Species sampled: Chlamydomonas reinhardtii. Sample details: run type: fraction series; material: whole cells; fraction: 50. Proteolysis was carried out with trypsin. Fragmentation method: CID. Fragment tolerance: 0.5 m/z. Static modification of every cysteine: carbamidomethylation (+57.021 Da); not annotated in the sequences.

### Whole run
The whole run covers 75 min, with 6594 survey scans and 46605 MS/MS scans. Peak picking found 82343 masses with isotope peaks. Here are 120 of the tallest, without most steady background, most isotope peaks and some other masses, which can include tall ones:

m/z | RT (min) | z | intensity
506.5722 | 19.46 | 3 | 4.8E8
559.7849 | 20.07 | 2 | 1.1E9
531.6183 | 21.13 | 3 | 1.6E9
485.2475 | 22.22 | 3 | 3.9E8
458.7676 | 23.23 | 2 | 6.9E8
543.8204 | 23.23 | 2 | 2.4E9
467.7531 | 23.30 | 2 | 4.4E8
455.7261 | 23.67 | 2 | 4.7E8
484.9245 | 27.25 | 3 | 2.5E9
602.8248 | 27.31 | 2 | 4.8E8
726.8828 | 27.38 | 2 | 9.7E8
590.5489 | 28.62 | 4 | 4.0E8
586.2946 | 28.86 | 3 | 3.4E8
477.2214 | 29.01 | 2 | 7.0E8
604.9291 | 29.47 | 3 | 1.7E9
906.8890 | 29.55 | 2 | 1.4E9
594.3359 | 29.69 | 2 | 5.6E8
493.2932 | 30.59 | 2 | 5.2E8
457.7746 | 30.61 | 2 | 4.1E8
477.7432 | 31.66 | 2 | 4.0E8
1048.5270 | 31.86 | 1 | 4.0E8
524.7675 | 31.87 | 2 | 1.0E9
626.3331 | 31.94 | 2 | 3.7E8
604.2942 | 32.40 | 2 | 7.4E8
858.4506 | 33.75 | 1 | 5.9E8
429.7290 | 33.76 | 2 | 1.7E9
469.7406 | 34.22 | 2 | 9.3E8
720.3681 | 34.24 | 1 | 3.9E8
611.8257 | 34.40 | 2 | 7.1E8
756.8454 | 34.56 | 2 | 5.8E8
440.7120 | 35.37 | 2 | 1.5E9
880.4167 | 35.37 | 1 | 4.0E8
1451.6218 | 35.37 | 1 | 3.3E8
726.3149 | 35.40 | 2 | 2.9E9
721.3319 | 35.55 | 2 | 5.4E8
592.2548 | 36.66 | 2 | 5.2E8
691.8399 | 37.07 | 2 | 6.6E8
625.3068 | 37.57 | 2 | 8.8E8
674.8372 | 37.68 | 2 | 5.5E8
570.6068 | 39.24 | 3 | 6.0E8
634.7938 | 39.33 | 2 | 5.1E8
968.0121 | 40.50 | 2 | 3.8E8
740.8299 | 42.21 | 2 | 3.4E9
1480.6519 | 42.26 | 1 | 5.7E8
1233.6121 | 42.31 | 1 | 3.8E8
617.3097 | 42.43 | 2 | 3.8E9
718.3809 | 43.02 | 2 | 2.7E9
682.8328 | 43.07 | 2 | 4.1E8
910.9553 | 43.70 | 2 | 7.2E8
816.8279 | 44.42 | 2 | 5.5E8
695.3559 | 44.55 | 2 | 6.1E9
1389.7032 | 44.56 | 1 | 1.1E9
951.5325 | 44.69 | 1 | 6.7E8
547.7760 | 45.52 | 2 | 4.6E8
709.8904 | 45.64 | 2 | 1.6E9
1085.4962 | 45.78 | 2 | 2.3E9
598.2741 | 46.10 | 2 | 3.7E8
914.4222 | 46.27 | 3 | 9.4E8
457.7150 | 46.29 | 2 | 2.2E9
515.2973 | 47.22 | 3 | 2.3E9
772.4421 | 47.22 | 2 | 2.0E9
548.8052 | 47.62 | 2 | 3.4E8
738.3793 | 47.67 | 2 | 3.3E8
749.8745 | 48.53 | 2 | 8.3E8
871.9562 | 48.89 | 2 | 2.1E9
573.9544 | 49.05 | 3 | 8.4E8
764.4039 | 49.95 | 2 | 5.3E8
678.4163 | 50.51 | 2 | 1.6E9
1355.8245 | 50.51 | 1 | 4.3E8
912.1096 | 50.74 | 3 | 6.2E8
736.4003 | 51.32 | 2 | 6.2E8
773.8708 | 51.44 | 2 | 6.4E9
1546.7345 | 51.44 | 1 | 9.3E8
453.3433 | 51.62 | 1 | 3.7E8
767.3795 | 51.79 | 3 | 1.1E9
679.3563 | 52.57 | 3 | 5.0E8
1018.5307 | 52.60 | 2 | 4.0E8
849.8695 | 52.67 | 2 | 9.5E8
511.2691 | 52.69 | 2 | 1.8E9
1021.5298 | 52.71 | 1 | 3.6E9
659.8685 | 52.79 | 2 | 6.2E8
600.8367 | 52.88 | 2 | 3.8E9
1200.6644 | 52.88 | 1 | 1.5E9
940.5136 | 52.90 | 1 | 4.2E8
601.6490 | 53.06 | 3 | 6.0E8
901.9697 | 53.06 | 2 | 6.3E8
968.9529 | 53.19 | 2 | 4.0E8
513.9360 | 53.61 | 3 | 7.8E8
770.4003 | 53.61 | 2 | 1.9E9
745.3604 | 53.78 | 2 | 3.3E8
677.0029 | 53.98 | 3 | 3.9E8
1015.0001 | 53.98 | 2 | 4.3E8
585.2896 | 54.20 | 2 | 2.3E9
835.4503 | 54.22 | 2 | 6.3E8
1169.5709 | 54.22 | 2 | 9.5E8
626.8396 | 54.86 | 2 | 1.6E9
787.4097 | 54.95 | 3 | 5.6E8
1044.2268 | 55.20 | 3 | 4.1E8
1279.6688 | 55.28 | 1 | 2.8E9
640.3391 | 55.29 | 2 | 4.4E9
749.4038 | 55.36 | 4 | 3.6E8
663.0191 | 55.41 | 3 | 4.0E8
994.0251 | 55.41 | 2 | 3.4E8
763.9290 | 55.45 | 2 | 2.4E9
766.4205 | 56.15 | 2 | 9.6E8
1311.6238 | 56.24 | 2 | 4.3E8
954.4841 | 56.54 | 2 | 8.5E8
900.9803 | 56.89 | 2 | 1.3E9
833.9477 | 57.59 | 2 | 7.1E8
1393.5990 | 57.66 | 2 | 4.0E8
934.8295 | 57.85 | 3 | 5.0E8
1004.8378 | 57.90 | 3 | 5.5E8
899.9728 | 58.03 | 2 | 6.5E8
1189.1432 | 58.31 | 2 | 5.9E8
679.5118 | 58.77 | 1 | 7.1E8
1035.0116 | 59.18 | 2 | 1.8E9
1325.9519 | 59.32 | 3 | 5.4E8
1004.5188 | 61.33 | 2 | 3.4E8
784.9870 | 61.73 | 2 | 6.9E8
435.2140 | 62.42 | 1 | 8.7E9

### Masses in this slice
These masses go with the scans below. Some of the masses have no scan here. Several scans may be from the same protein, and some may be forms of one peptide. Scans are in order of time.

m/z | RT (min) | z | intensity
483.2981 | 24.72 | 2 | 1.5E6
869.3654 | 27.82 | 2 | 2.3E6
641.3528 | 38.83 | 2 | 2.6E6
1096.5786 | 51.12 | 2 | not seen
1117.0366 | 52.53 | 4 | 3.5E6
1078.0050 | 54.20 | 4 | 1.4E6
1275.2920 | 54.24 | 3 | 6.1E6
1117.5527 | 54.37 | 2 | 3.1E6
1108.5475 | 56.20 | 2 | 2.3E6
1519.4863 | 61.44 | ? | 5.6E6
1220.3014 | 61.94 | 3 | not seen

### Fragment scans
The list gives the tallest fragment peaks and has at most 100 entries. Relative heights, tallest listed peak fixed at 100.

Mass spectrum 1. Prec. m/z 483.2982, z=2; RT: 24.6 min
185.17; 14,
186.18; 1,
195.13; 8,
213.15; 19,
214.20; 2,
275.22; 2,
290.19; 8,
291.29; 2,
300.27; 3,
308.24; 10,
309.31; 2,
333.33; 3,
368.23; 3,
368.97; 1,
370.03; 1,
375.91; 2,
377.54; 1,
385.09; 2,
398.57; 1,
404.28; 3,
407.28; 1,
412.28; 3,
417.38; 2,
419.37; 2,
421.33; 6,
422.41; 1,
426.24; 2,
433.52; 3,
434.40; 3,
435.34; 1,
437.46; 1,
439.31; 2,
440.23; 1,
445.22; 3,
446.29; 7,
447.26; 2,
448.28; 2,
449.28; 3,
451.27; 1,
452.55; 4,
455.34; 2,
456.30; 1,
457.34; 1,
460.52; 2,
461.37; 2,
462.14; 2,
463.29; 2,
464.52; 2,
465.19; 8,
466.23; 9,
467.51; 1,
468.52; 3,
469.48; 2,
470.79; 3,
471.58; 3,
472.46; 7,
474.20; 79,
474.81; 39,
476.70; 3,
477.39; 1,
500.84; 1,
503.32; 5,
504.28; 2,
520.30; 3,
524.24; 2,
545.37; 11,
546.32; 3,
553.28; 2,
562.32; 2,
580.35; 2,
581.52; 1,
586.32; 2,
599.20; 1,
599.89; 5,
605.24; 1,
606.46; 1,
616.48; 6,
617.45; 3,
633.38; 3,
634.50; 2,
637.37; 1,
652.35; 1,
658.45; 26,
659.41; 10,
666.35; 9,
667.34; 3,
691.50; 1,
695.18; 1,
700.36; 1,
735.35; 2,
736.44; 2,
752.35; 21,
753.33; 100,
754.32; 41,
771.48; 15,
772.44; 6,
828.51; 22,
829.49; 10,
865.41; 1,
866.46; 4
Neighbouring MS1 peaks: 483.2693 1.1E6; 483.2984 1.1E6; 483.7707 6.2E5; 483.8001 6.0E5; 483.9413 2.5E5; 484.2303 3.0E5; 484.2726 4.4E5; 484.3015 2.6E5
ID: HGIIVLGTR [0.99]
Source protein: Profilin (CHLRE_16g664400v5, A8JFA1)
Identified fragments: [(195.13, "b2"), (290.19, "b3-H2O"), (308.24, "b3"), (333.33, "y3"), (421.33, "b4"), (422.41, "b4 isotope"), (446.29, "y4"), (447.26, "y4 isotope"), (474.20, "p-H2O^2"), (520.30, "b5"), (545.37, "y5"), (546.32, "y5 isotope"), (633.38, "b6"), (658.45, "y6"), (659.41, "y6 isotope"), (771.48, "y7"), (772.44, "y7 isotope"), (828.51, "y8"), (829.49, "y8 isotope")]

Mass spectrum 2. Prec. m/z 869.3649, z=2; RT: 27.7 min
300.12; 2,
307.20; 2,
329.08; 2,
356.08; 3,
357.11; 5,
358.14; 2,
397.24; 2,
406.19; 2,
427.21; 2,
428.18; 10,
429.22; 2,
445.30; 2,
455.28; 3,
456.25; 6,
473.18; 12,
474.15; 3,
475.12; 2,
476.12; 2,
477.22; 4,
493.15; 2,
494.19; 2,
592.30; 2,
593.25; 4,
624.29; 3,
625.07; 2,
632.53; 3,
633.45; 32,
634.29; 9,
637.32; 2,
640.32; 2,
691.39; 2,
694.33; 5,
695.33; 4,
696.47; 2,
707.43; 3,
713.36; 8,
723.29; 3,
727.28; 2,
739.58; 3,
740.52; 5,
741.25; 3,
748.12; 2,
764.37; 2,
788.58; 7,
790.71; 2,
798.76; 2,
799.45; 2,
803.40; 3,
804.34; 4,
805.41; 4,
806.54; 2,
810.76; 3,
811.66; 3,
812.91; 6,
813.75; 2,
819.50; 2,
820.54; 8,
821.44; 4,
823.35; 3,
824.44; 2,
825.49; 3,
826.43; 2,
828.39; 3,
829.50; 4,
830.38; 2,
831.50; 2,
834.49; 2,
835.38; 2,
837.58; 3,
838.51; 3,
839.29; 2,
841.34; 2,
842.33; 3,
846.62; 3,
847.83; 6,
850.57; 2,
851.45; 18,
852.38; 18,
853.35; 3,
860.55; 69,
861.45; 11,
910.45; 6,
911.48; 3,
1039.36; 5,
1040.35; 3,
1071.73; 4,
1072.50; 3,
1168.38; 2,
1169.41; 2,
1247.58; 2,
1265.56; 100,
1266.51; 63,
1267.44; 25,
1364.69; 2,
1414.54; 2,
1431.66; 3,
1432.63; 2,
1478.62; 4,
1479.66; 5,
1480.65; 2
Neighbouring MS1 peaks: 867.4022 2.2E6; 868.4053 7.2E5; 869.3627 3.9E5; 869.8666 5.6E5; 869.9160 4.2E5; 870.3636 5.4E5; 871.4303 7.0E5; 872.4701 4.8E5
ID: QMGGVPEESEGCAVCK [0.99]
Source protein: Profilin (CHLRE_16g664400v5, A8JFA1)
Identified fragments: [(307.20, "y2"), (356.08, "b4-H2O"), (357.11, "b4-NH3"), (358.14, "b4-NH3 isotope"), (406.19, "y3"), (455.28, "b5-H2O"), (456.25, "b5-NH3"), (473.18, "b5"), (474.15, "b5 isotope"), (477.22, "y4"), (633.45, "y11^2"), (637.32, "y5"), (694.33, "y6"), (823.35, "y7"), (828.39, "b8"), (860.55, "p-H2O^2"), (910.45, "y8"), (911.48, "y8 isotope"), (1039.36, "y9"), (1040.35, "y9 isotope"), (1265.56, "y11"), (1266.51, "y11 isotope"), (1431.66, "b14"), (1432.63, "b14 isotope"), (1478.62, "y14")]

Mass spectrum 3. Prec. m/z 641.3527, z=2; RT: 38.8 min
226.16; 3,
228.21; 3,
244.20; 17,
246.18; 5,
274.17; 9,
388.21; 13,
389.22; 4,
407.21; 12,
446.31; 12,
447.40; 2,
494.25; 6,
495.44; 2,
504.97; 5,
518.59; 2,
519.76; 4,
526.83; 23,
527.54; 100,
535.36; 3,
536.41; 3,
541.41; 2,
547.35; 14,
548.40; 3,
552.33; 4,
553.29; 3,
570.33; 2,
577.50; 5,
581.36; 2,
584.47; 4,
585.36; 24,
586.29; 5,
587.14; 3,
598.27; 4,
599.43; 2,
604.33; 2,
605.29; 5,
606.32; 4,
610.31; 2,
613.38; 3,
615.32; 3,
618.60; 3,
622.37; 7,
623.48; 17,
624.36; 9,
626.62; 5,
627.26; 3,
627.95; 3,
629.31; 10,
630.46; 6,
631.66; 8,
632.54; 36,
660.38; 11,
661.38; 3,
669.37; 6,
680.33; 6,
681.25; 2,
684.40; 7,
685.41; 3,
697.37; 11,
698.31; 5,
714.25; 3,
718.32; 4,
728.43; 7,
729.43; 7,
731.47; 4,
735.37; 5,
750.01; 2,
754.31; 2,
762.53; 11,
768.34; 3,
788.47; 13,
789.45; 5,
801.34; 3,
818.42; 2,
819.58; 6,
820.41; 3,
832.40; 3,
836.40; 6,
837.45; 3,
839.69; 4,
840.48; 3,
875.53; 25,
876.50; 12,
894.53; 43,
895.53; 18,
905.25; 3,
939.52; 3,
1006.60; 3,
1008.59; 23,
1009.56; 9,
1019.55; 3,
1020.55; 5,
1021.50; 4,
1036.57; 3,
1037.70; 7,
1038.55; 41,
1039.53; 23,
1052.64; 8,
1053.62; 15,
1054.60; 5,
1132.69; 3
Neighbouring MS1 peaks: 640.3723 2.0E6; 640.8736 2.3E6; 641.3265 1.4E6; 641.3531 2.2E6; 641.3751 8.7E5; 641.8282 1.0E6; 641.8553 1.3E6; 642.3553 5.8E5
ID: CLNPLVGGGAVPK [0.99]
Source protein: Uncharacterized protein (CHLRE_16g657650v5, A8J8I8)
Identified fragments: [(226.16, "y2-H2O"), (244.20, "y2"), (246.18, "a2"), (274.17, "b2"), (388.21, "b3"), (389.22, "b3 isotope"), (570.33, "a5"), (581.36, "b5-NH3"), (585.36, "y7"), (586.29, "y7 isotope"), (598.27, "b5"), (632.54, "p-H2O^2"), (680.33, "b6-NH3"), (681.25, "b6-NH3 isotope"), (684.40, "y8"), (685.41, "y8 isotope"), (697.37, "b6"), (698.31, "b6 isotope"), (754.31, "b7"), (894.53, "y10"), (895.53, "y10 isotope"), (939.52, "b10"), (1008.59, "y11"), (1009.56, "y11 isotope"), (1020.55, "b11-H2O"), (1038.55, "b11"), (1039.53, "b11 isotope")]

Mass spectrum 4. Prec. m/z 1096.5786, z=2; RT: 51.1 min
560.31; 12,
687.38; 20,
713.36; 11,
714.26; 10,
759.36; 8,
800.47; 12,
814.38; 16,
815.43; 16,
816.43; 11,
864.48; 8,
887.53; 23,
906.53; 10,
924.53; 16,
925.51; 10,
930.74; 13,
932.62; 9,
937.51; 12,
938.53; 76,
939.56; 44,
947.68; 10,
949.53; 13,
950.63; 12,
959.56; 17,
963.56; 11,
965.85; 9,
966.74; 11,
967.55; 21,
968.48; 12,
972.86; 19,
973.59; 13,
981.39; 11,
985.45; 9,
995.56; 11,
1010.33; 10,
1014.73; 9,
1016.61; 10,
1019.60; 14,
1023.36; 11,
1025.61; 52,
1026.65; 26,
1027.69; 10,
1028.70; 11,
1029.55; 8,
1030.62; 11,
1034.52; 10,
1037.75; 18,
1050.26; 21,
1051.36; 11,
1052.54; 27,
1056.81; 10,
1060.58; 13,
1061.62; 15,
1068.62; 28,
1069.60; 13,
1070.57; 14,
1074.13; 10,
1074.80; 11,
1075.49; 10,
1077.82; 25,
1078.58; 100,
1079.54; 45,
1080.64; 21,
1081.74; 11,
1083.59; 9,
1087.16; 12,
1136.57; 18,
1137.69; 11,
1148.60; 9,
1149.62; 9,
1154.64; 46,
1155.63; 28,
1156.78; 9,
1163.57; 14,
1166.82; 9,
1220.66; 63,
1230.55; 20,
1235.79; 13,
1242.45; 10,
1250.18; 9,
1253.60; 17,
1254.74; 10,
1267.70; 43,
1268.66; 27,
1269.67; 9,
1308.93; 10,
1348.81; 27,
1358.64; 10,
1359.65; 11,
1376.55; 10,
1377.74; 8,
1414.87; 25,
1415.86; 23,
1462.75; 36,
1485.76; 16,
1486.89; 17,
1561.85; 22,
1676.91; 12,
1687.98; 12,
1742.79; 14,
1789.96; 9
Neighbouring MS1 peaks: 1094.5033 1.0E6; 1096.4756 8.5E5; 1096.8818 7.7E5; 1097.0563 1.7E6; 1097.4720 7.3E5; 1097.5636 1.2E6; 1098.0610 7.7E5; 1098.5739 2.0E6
ID: FLAATSDAFIESPPAIHIYK as its M+1 isotope [0.99]
Source protein: Eukaryotic translation initiation factor 3 subunit I (CHLRE_03g194400v5, A8IWL4)
Identified fragments: [(560.31, "y4"), (759.36, "b8-H2O"), (906.53, "b9-H2O"), (924.53, "b9"), (925.51, "b9 isotope"), (930.74, "y17^2"), (938.53, "y8"), (939.56, "y8 isotope"), (1019.60, "b10-H2O"), (1025.61, "y9"), (1026.65, "y9 isotope"), (1087.16, "p-H2O^2"), (1148.60, "b11-H2O"), (1154.64, "y10"), (1155.63, "y10 isotope"), (1253.60, "b12"), (1254.74, "b12 isotope"), (1267.70, "y11"), (1268.66, "y11 isotope"), (1414.87, "y12"), (1415.86, "y12 isotope"), (1485.76, "y13"), (1486.89, "y13 isotope"), (1687.98, "y15")]

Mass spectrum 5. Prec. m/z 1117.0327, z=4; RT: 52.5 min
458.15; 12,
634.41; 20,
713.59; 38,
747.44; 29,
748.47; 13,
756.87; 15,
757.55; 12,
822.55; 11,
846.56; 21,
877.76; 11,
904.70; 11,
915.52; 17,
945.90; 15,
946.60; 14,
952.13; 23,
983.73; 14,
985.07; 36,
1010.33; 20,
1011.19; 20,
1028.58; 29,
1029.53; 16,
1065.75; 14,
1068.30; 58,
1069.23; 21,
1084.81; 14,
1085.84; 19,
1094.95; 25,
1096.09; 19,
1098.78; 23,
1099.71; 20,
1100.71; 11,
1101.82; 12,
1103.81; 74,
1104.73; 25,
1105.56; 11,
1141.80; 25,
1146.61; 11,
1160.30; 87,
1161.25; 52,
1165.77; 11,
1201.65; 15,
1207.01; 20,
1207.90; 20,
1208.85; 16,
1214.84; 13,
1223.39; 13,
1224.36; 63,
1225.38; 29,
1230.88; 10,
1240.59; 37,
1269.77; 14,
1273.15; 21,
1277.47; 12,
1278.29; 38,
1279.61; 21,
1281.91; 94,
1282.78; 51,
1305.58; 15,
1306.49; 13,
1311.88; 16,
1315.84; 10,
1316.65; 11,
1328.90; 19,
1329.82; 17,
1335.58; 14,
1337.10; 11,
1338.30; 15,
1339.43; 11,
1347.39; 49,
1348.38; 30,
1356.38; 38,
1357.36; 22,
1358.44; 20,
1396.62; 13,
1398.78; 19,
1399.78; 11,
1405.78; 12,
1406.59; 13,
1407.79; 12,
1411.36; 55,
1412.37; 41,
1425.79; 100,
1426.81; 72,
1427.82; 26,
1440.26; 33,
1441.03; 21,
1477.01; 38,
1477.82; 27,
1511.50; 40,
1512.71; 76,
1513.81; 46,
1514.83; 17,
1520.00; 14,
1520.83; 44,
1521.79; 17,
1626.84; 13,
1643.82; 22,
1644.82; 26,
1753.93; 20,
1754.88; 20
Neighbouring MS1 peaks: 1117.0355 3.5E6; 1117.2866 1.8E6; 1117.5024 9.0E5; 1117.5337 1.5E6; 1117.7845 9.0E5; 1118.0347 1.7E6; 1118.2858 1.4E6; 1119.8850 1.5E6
ID: RWDVETGALLQEQQVHEDAIQDMQMSPDETHVITASLDK as its M+1 isotope [0.90]
Source protein: Eukaryotic translation initiation factor 3 subunit I (CHLRE_03g194400v5, A8IWL4)
Identified fragments: [(458.15, "b3"), (634.41, "y6"), (713.59, "y13^2"), (747.44, "y7"), (748.47, "y7 isotope"), (822.55, "y15^2"), (846.56, "y8"), (904.70, "y24^3"), (915.52, "b8"), (952.13, "y17^2"), (983.73, "y9"), (985.07, "b25^3"), (1028.58, "b9"), (1029.53, "b9 isotope"), (1068.30, "b18^2"), (1084.81, "b28^3 or y10"), (1103.81, "b19^2"), (1141.80, "b10"), (1160.30, "b20^2"), (1165.77, "y21^2"), (1223.39, "y22^2"), (1224.36, "b21^2"), (1269.77, "b11"), (1281.91, "b22^2"), (1338.30, "b23-H2O^2"), (1347.39, "b23^2"), (1356.38, "y24^2"), (1398.78, "b12"), (1399.78, "b12 isotope"), (1405.78, "y25^2"), (1411.36, "b24^2"), (1425.79, "y13"), (1426.81, "y13 isotope"), (1440.26, "b38^3"), (1477.01, "b25^2"), (1512.71, "y14"), (1513.81, "y14 isotope"), (1643.82, "y15"), (1644.82, "y15 isotope"), (1753.93, "b15"), (1754.88, "b15 isotope")]

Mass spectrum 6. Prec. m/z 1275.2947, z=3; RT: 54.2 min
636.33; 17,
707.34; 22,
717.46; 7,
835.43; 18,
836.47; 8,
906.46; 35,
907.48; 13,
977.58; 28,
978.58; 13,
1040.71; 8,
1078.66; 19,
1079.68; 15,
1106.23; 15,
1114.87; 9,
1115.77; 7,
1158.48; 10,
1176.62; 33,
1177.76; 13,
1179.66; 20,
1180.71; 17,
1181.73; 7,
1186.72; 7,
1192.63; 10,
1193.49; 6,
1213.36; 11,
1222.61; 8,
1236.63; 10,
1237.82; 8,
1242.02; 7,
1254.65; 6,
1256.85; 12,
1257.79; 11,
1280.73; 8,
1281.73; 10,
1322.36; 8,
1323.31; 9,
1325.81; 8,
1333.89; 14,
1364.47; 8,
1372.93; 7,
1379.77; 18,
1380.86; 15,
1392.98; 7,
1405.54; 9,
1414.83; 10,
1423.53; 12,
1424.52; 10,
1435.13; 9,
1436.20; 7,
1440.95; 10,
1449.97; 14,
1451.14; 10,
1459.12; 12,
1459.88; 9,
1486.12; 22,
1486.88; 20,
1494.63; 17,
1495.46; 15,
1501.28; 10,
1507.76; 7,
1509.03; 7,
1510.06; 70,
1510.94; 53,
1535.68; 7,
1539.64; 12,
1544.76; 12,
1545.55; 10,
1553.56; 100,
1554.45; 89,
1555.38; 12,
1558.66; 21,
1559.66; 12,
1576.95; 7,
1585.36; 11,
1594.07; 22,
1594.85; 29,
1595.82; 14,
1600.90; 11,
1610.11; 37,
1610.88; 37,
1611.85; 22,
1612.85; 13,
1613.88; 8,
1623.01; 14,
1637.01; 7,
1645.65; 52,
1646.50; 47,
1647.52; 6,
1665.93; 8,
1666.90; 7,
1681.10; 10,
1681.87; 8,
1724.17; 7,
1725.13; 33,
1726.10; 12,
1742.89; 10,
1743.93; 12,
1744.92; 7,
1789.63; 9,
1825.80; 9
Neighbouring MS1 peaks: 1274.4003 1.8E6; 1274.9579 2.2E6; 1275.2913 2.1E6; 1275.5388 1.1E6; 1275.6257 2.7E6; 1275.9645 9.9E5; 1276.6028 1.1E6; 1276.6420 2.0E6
ID: FVQSAAISPLFDHVVMGGGQ(+0.98)DASQVTTTAAQAGGFEAR as its M+1 isotope [0.75]; FVQSAAISPLFDHVVMGGGQDASQ(+0.98)VTTTAAQAGGFEAR as its M+1 isotope [0.05]; something unlisted [0.20]
Source protein: Eukaryotic translation initiation factor 3 subunit I (CHLRE_03g194400v5, A8IWL4)
Identified fragments under the best match: [(636.33, "y6"), (707.34, "y7"), (717.46, "b7"), (835.43, "y8"), (836.47, "y8 isotope"), (906.46, "y9"), (907.48, "y9 isotope"), (977.58, "y10"), (978.58, "y10 isotope"), (1078.66, "y11"), (1179.66, "y12"), (1180.71, "y12 isotope"), (1222.61, "b24^2"), (1280.73, "y13"), (1379.77, "y14"), (1380.86, "y14 isotope"), (1405.54, "y28^2"), (1414.83, "b28-H2O^2"), (1507.76, "y15"), (1510.06, "y30^2"), (1553.56, "y31^2"), (1576.95, "y16-H2O"), (1585.36, "b32-H2O^2"), (1594.85, "y16"), (1595.82, "y16 isotope"), (1610.11, "y32^2"), (1623.01, "b33^2"), (1637.01, "y33-H2O^2"), (1645.65, "y33^2"), (1665.93, "y17"), (1666.90, "y17 isotope"), (1725.13, "y35^2 or b35^2"), (1742.89, "b16"), (1743.93, "b16 isotope"), (1789.63, "b36^2")]

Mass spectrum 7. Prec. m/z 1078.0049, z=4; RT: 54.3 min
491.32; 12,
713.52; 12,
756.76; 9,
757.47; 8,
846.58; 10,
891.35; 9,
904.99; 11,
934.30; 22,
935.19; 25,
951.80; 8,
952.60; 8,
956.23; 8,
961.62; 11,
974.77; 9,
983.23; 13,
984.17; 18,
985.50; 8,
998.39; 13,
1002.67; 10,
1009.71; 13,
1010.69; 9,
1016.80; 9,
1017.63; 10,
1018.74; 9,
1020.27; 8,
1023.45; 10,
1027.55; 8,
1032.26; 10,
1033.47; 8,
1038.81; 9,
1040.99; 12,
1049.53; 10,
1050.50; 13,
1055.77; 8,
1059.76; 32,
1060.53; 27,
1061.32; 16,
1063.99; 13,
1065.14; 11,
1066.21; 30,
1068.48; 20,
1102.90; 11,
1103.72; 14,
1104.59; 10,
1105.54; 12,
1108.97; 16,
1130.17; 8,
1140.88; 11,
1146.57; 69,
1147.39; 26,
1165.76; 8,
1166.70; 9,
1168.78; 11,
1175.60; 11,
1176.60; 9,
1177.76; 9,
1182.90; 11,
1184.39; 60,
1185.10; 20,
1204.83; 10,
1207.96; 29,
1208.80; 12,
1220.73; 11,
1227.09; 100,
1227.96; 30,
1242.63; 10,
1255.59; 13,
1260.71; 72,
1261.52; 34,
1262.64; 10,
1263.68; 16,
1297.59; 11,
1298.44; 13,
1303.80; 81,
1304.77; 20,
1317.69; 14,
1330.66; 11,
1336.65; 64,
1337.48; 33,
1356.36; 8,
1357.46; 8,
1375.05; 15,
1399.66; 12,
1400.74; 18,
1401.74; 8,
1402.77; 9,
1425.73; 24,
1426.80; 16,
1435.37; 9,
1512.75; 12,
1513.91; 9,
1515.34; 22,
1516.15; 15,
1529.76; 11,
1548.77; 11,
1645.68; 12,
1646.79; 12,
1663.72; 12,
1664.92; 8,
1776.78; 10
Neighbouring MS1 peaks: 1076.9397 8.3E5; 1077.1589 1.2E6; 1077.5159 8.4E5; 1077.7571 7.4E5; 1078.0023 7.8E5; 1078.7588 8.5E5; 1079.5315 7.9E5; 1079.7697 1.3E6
ID: WDVETGALLQEQQ(+0.98)VHEDAIQDMQMSPDETHVITASLDK [0.30]; WDVETGALLQEQ(+0.98)QVHEDAIQDMQMSPDETHVITASLDK [0.30]; WDVETGALLQEQQVHEDAIQ(+0.98)DMQMSPDETHVITASLDK [0.10]; WDVETGALLQEQQVHEDAIQDMQMSPDETHVITASLDK as its M+1 isotope [0.10]; something unlisted [0.20]
Source protein: Eukaryotic translation initiation factor 3 subunit I (CHLRE_03g194400v5, A8IWL4), if the peptide is right
Identified fragments under the best match: [(713.52, "y13^2"), (846.58, "y8"), (951.80, "y17^2"), (985.50, "b9"), (1009.71, "y18^2"), (1066.21, "y28^3"), (1130.17, "y20^2"), (1146.57, "b20^2"), (1165.76, "y21^2"), (1184.39, "y31^3"), (1227.09, "y33^3"), (1242.63, "b11"), (1260.71, "y34^3 or b22-H2O^2"), (1303.80, "y35^3"), (1336.65, "y36^3"), (1356.36, "y24^2"), (1425.73, "y13"), (1426.80, "y13 isotope"), (1512.75, "y14"), (1513.91, "y14 isotope"), (1548.77, "b27^2"), (1663.72, "b29^2")]

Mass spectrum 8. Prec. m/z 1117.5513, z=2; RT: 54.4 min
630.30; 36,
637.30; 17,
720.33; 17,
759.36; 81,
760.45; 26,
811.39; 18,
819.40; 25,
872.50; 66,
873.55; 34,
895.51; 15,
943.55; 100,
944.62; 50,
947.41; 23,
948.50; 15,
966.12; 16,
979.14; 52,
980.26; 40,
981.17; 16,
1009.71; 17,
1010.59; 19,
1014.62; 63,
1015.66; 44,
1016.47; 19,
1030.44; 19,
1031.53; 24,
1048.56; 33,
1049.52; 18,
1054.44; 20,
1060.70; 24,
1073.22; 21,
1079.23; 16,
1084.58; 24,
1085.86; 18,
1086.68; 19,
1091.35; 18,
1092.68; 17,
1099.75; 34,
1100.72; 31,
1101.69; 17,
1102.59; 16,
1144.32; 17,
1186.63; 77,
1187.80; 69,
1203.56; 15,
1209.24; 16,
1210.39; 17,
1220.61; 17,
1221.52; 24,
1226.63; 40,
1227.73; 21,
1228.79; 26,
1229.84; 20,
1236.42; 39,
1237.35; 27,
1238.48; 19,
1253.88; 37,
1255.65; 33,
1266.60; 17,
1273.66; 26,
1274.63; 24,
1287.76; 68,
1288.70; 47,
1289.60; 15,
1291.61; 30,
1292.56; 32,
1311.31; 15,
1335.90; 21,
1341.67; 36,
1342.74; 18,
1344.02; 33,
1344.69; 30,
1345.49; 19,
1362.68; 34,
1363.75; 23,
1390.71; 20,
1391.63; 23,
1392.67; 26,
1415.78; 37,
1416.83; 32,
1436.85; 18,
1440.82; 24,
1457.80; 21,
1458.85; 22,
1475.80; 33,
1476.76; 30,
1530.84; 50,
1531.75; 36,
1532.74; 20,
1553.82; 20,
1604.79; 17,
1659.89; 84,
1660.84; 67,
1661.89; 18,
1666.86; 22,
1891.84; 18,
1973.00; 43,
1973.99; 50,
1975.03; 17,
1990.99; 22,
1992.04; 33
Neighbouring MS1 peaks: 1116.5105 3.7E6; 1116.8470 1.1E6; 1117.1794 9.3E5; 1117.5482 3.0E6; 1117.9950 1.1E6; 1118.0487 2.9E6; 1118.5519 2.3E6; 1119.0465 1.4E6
ID: FAENIEDQTATAAIEWTVPK [0.99]
Source protein: Eukaryotic translation initiation factor 3 subunit I (CHLRE_03g194400v5, A8IWL4)
Identified fragments: [(630.30, "y5"), (759.36, "y6"), (760.45, "y6 isotope"), (819.40, "b7"), (872.50, "y7"), (873.55, "y7 isotope"), (943.55, "y8"), (944.62, "y8 isotope"), (947.41, "b8"), (948.50, "b8 isotope"), (1014.62, "y9"), (1015.66, "y9 isotope"), (1030.44, "b9-H2O"), (1031.53, "b9-NH3"), (1048.56, "b9"), (1049.52, "b9 isotope"), (1186.63, "y11"), (1187.80, "y11 isotope"), (1203.56, "b11-NH3"), (1220.61, "b11"), (1273.66, "b12-H2O"), (1287.76, "y12"), (1288.70, "y12 isotope"), (1291.61, "b12"), (1362.68, "b13"), (1363.75, "b13 isotope"), (1415.78, "y13"), (1416.83, "y13 isotope"), (1457.80, "b14-H2O"), (1475.80, "b14"), (1476.76, "b14 isotope"), (1530.84, "y14"), (1531.75, "y14 isotope"), (1604.79, "b15"), (1659.89, "y15"), (1660.84, "y15 isotope"), (1891.84, "b17"), (1973.00, "b18-H2O"), (1973.99, "b18-H2O isotope"), (1990.99, "b18"), (1992.04, "b18 isotope")]

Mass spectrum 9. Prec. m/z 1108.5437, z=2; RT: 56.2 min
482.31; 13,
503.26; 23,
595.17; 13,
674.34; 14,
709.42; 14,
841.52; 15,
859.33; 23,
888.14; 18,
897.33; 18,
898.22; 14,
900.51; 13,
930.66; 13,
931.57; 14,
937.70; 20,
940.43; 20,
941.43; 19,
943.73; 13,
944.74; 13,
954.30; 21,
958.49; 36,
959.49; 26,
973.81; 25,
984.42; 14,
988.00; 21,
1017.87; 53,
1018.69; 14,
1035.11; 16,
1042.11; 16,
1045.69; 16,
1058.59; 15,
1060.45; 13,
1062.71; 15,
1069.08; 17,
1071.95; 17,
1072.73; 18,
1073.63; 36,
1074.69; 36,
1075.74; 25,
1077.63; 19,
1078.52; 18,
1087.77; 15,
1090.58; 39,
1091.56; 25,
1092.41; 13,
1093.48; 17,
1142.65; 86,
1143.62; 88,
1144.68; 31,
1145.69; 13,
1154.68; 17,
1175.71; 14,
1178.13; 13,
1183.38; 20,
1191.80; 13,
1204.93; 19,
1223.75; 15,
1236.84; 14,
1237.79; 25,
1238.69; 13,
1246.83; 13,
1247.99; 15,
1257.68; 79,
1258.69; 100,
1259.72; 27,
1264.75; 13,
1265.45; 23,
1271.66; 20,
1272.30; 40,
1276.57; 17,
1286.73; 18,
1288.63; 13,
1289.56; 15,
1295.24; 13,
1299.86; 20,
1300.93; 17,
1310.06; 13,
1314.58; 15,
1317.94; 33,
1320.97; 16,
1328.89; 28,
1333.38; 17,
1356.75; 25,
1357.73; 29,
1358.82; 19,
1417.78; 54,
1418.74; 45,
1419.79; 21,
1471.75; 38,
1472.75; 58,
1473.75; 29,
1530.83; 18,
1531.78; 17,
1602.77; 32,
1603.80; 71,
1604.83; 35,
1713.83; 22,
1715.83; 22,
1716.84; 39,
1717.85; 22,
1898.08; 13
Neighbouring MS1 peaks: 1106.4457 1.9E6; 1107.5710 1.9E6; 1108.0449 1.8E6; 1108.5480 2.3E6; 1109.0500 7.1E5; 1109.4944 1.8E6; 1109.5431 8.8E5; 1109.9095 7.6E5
ID: not identified

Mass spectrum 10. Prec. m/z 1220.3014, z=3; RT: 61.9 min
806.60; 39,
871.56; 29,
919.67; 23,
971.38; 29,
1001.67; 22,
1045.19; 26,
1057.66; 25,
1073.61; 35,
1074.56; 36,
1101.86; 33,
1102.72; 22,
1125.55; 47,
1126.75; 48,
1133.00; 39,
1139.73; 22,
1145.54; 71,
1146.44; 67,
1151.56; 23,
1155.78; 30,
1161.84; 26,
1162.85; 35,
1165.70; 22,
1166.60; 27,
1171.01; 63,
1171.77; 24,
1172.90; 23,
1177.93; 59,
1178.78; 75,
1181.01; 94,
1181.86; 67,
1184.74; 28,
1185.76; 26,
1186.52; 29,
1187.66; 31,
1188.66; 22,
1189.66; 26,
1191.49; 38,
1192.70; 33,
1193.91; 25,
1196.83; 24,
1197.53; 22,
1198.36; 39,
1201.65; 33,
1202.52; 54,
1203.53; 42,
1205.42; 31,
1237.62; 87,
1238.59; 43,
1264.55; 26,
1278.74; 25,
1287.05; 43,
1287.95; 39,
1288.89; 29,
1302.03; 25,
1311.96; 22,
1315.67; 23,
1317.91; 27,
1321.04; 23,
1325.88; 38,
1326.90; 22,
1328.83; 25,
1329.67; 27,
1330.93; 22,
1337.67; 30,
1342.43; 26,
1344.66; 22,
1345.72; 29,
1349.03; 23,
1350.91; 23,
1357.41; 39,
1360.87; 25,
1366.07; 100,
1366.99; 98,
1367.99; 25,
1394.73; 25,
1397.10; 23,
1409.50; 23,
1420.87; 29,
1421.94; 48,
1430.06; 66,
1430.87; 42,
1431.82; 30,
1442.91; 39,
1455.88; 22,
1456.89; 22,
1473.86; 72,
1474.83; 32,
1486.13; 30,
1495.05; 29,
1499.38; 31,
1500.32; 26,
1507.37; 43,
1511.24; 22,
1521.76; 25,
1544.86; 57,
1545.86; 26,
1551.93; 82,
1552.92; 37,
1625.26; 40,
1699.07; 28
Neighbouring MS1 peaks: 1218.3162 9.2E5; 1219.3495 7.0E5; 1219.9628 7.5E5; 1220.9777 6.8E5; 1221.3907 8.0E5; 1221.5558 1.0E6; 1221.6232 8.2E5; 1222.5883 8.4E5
ID: FLFFNEQGTVLASNFTVEPAELKPLQALFN(+0.98)DR as its M+2 isotope [0.75]; FLFFNEQGTVLASNFTVEPAELKPLQ(+0.98)ALFNDR as its M+2 isotope [0.10]
Source protein: Profilin (CHLRE_16g664400v5, A8JFA1)
Identified fragments under the best match: [(871.56, "y15^2"), (971.38, "y17^2"), (1045.19, "y18^2"), (1074.56, "y9"), (1145.54, "y20^2"), (1166.60, "b10-NH3"), (1181.01, "y21^2"), (1202.52, "y10"), (1203.53, "y10 isotope"), (1237.62, "y22^2"), (1287.05, "y23^2"), (1315.67, "y11"), (1337.67, "y24^2"), (1397.10, "b25^2"), (1495.05, "y27^2"), (1551.93, "y28^2"), (1625.26, "y29^2"), (1699.07, "y30^2")]

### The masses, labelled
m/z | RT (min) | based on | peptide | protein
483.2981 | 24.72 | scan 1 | HGIIVLGTR | Profilin (A8JFA1)
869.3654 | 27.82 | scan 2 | QMGGVPEESEGCAVCK | Profilin (A8JFA1)
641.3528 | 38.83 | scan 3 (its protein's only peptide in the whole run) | CLNPLVGGGAVPK | Uncharacterized protein (A8J8I8) (rests on one peptide)
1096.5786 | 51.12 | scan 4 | FLAATSDAFIESPPAIHIYK as its M+1 isotope | Eukaryotic translation initiation factor 3 subunit I (A8IWL4)
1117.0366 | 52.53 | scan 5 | RWDVETGALLQEQQVHEDAIQDMQMSPDETHVITASLDK as its M+1 isotope | Eukaryotic translation initiation factor 3 subunit I (A8IWL4)
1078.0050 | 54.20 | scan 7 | WDVETGALLQEQQ(+0.98)VHEDAIQDMQMSPDETHVITASLDK (only a guess) | Eukaryotic translation initiation factor 3 subunit I (A8IWL4), if the peptide is right
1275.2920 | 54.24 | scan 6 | FVQSAAISPLFDHVVMGGGQ(+0.98)DASQVTTTAAQAGGFEAR as its M+1 isotope (uncertain) | Eukaryotic translation initiation factor 3 subunit I (A8IWL4)
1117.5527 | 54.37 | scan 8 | FAENIEDQTATAAIEWTVPK | Eukaryotic translation initiation factor 3 subunit I (A8IWL4)
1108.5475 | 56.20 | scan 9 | unlabelled | -
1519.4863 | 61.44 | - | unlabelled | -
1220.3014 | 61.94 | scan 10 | FLFFNEQGTVLASNFTVEPAELKPLQALFN(+0.98)DR as its M+2 isotope (uncertain) | Profilin (A8JFA1)

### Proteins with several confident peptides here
- Scans 1, 2 and 10: 3 peptides of Profilin (CHLRE_16g664400v5, A8JFA1). These scans cover residues 22-53, 59-67 and 82-97 of its 136 residues.
- Scans 4, 5, 6 and 8: 4 peptides of Eukaryotic translation initiation factor 3 subunit I (CHLRE_03g194400v5, A8IWL4). These scans cover residues 107-146, 172-210 and 231-268 of its 324 residues. Scan 7 may belong here too.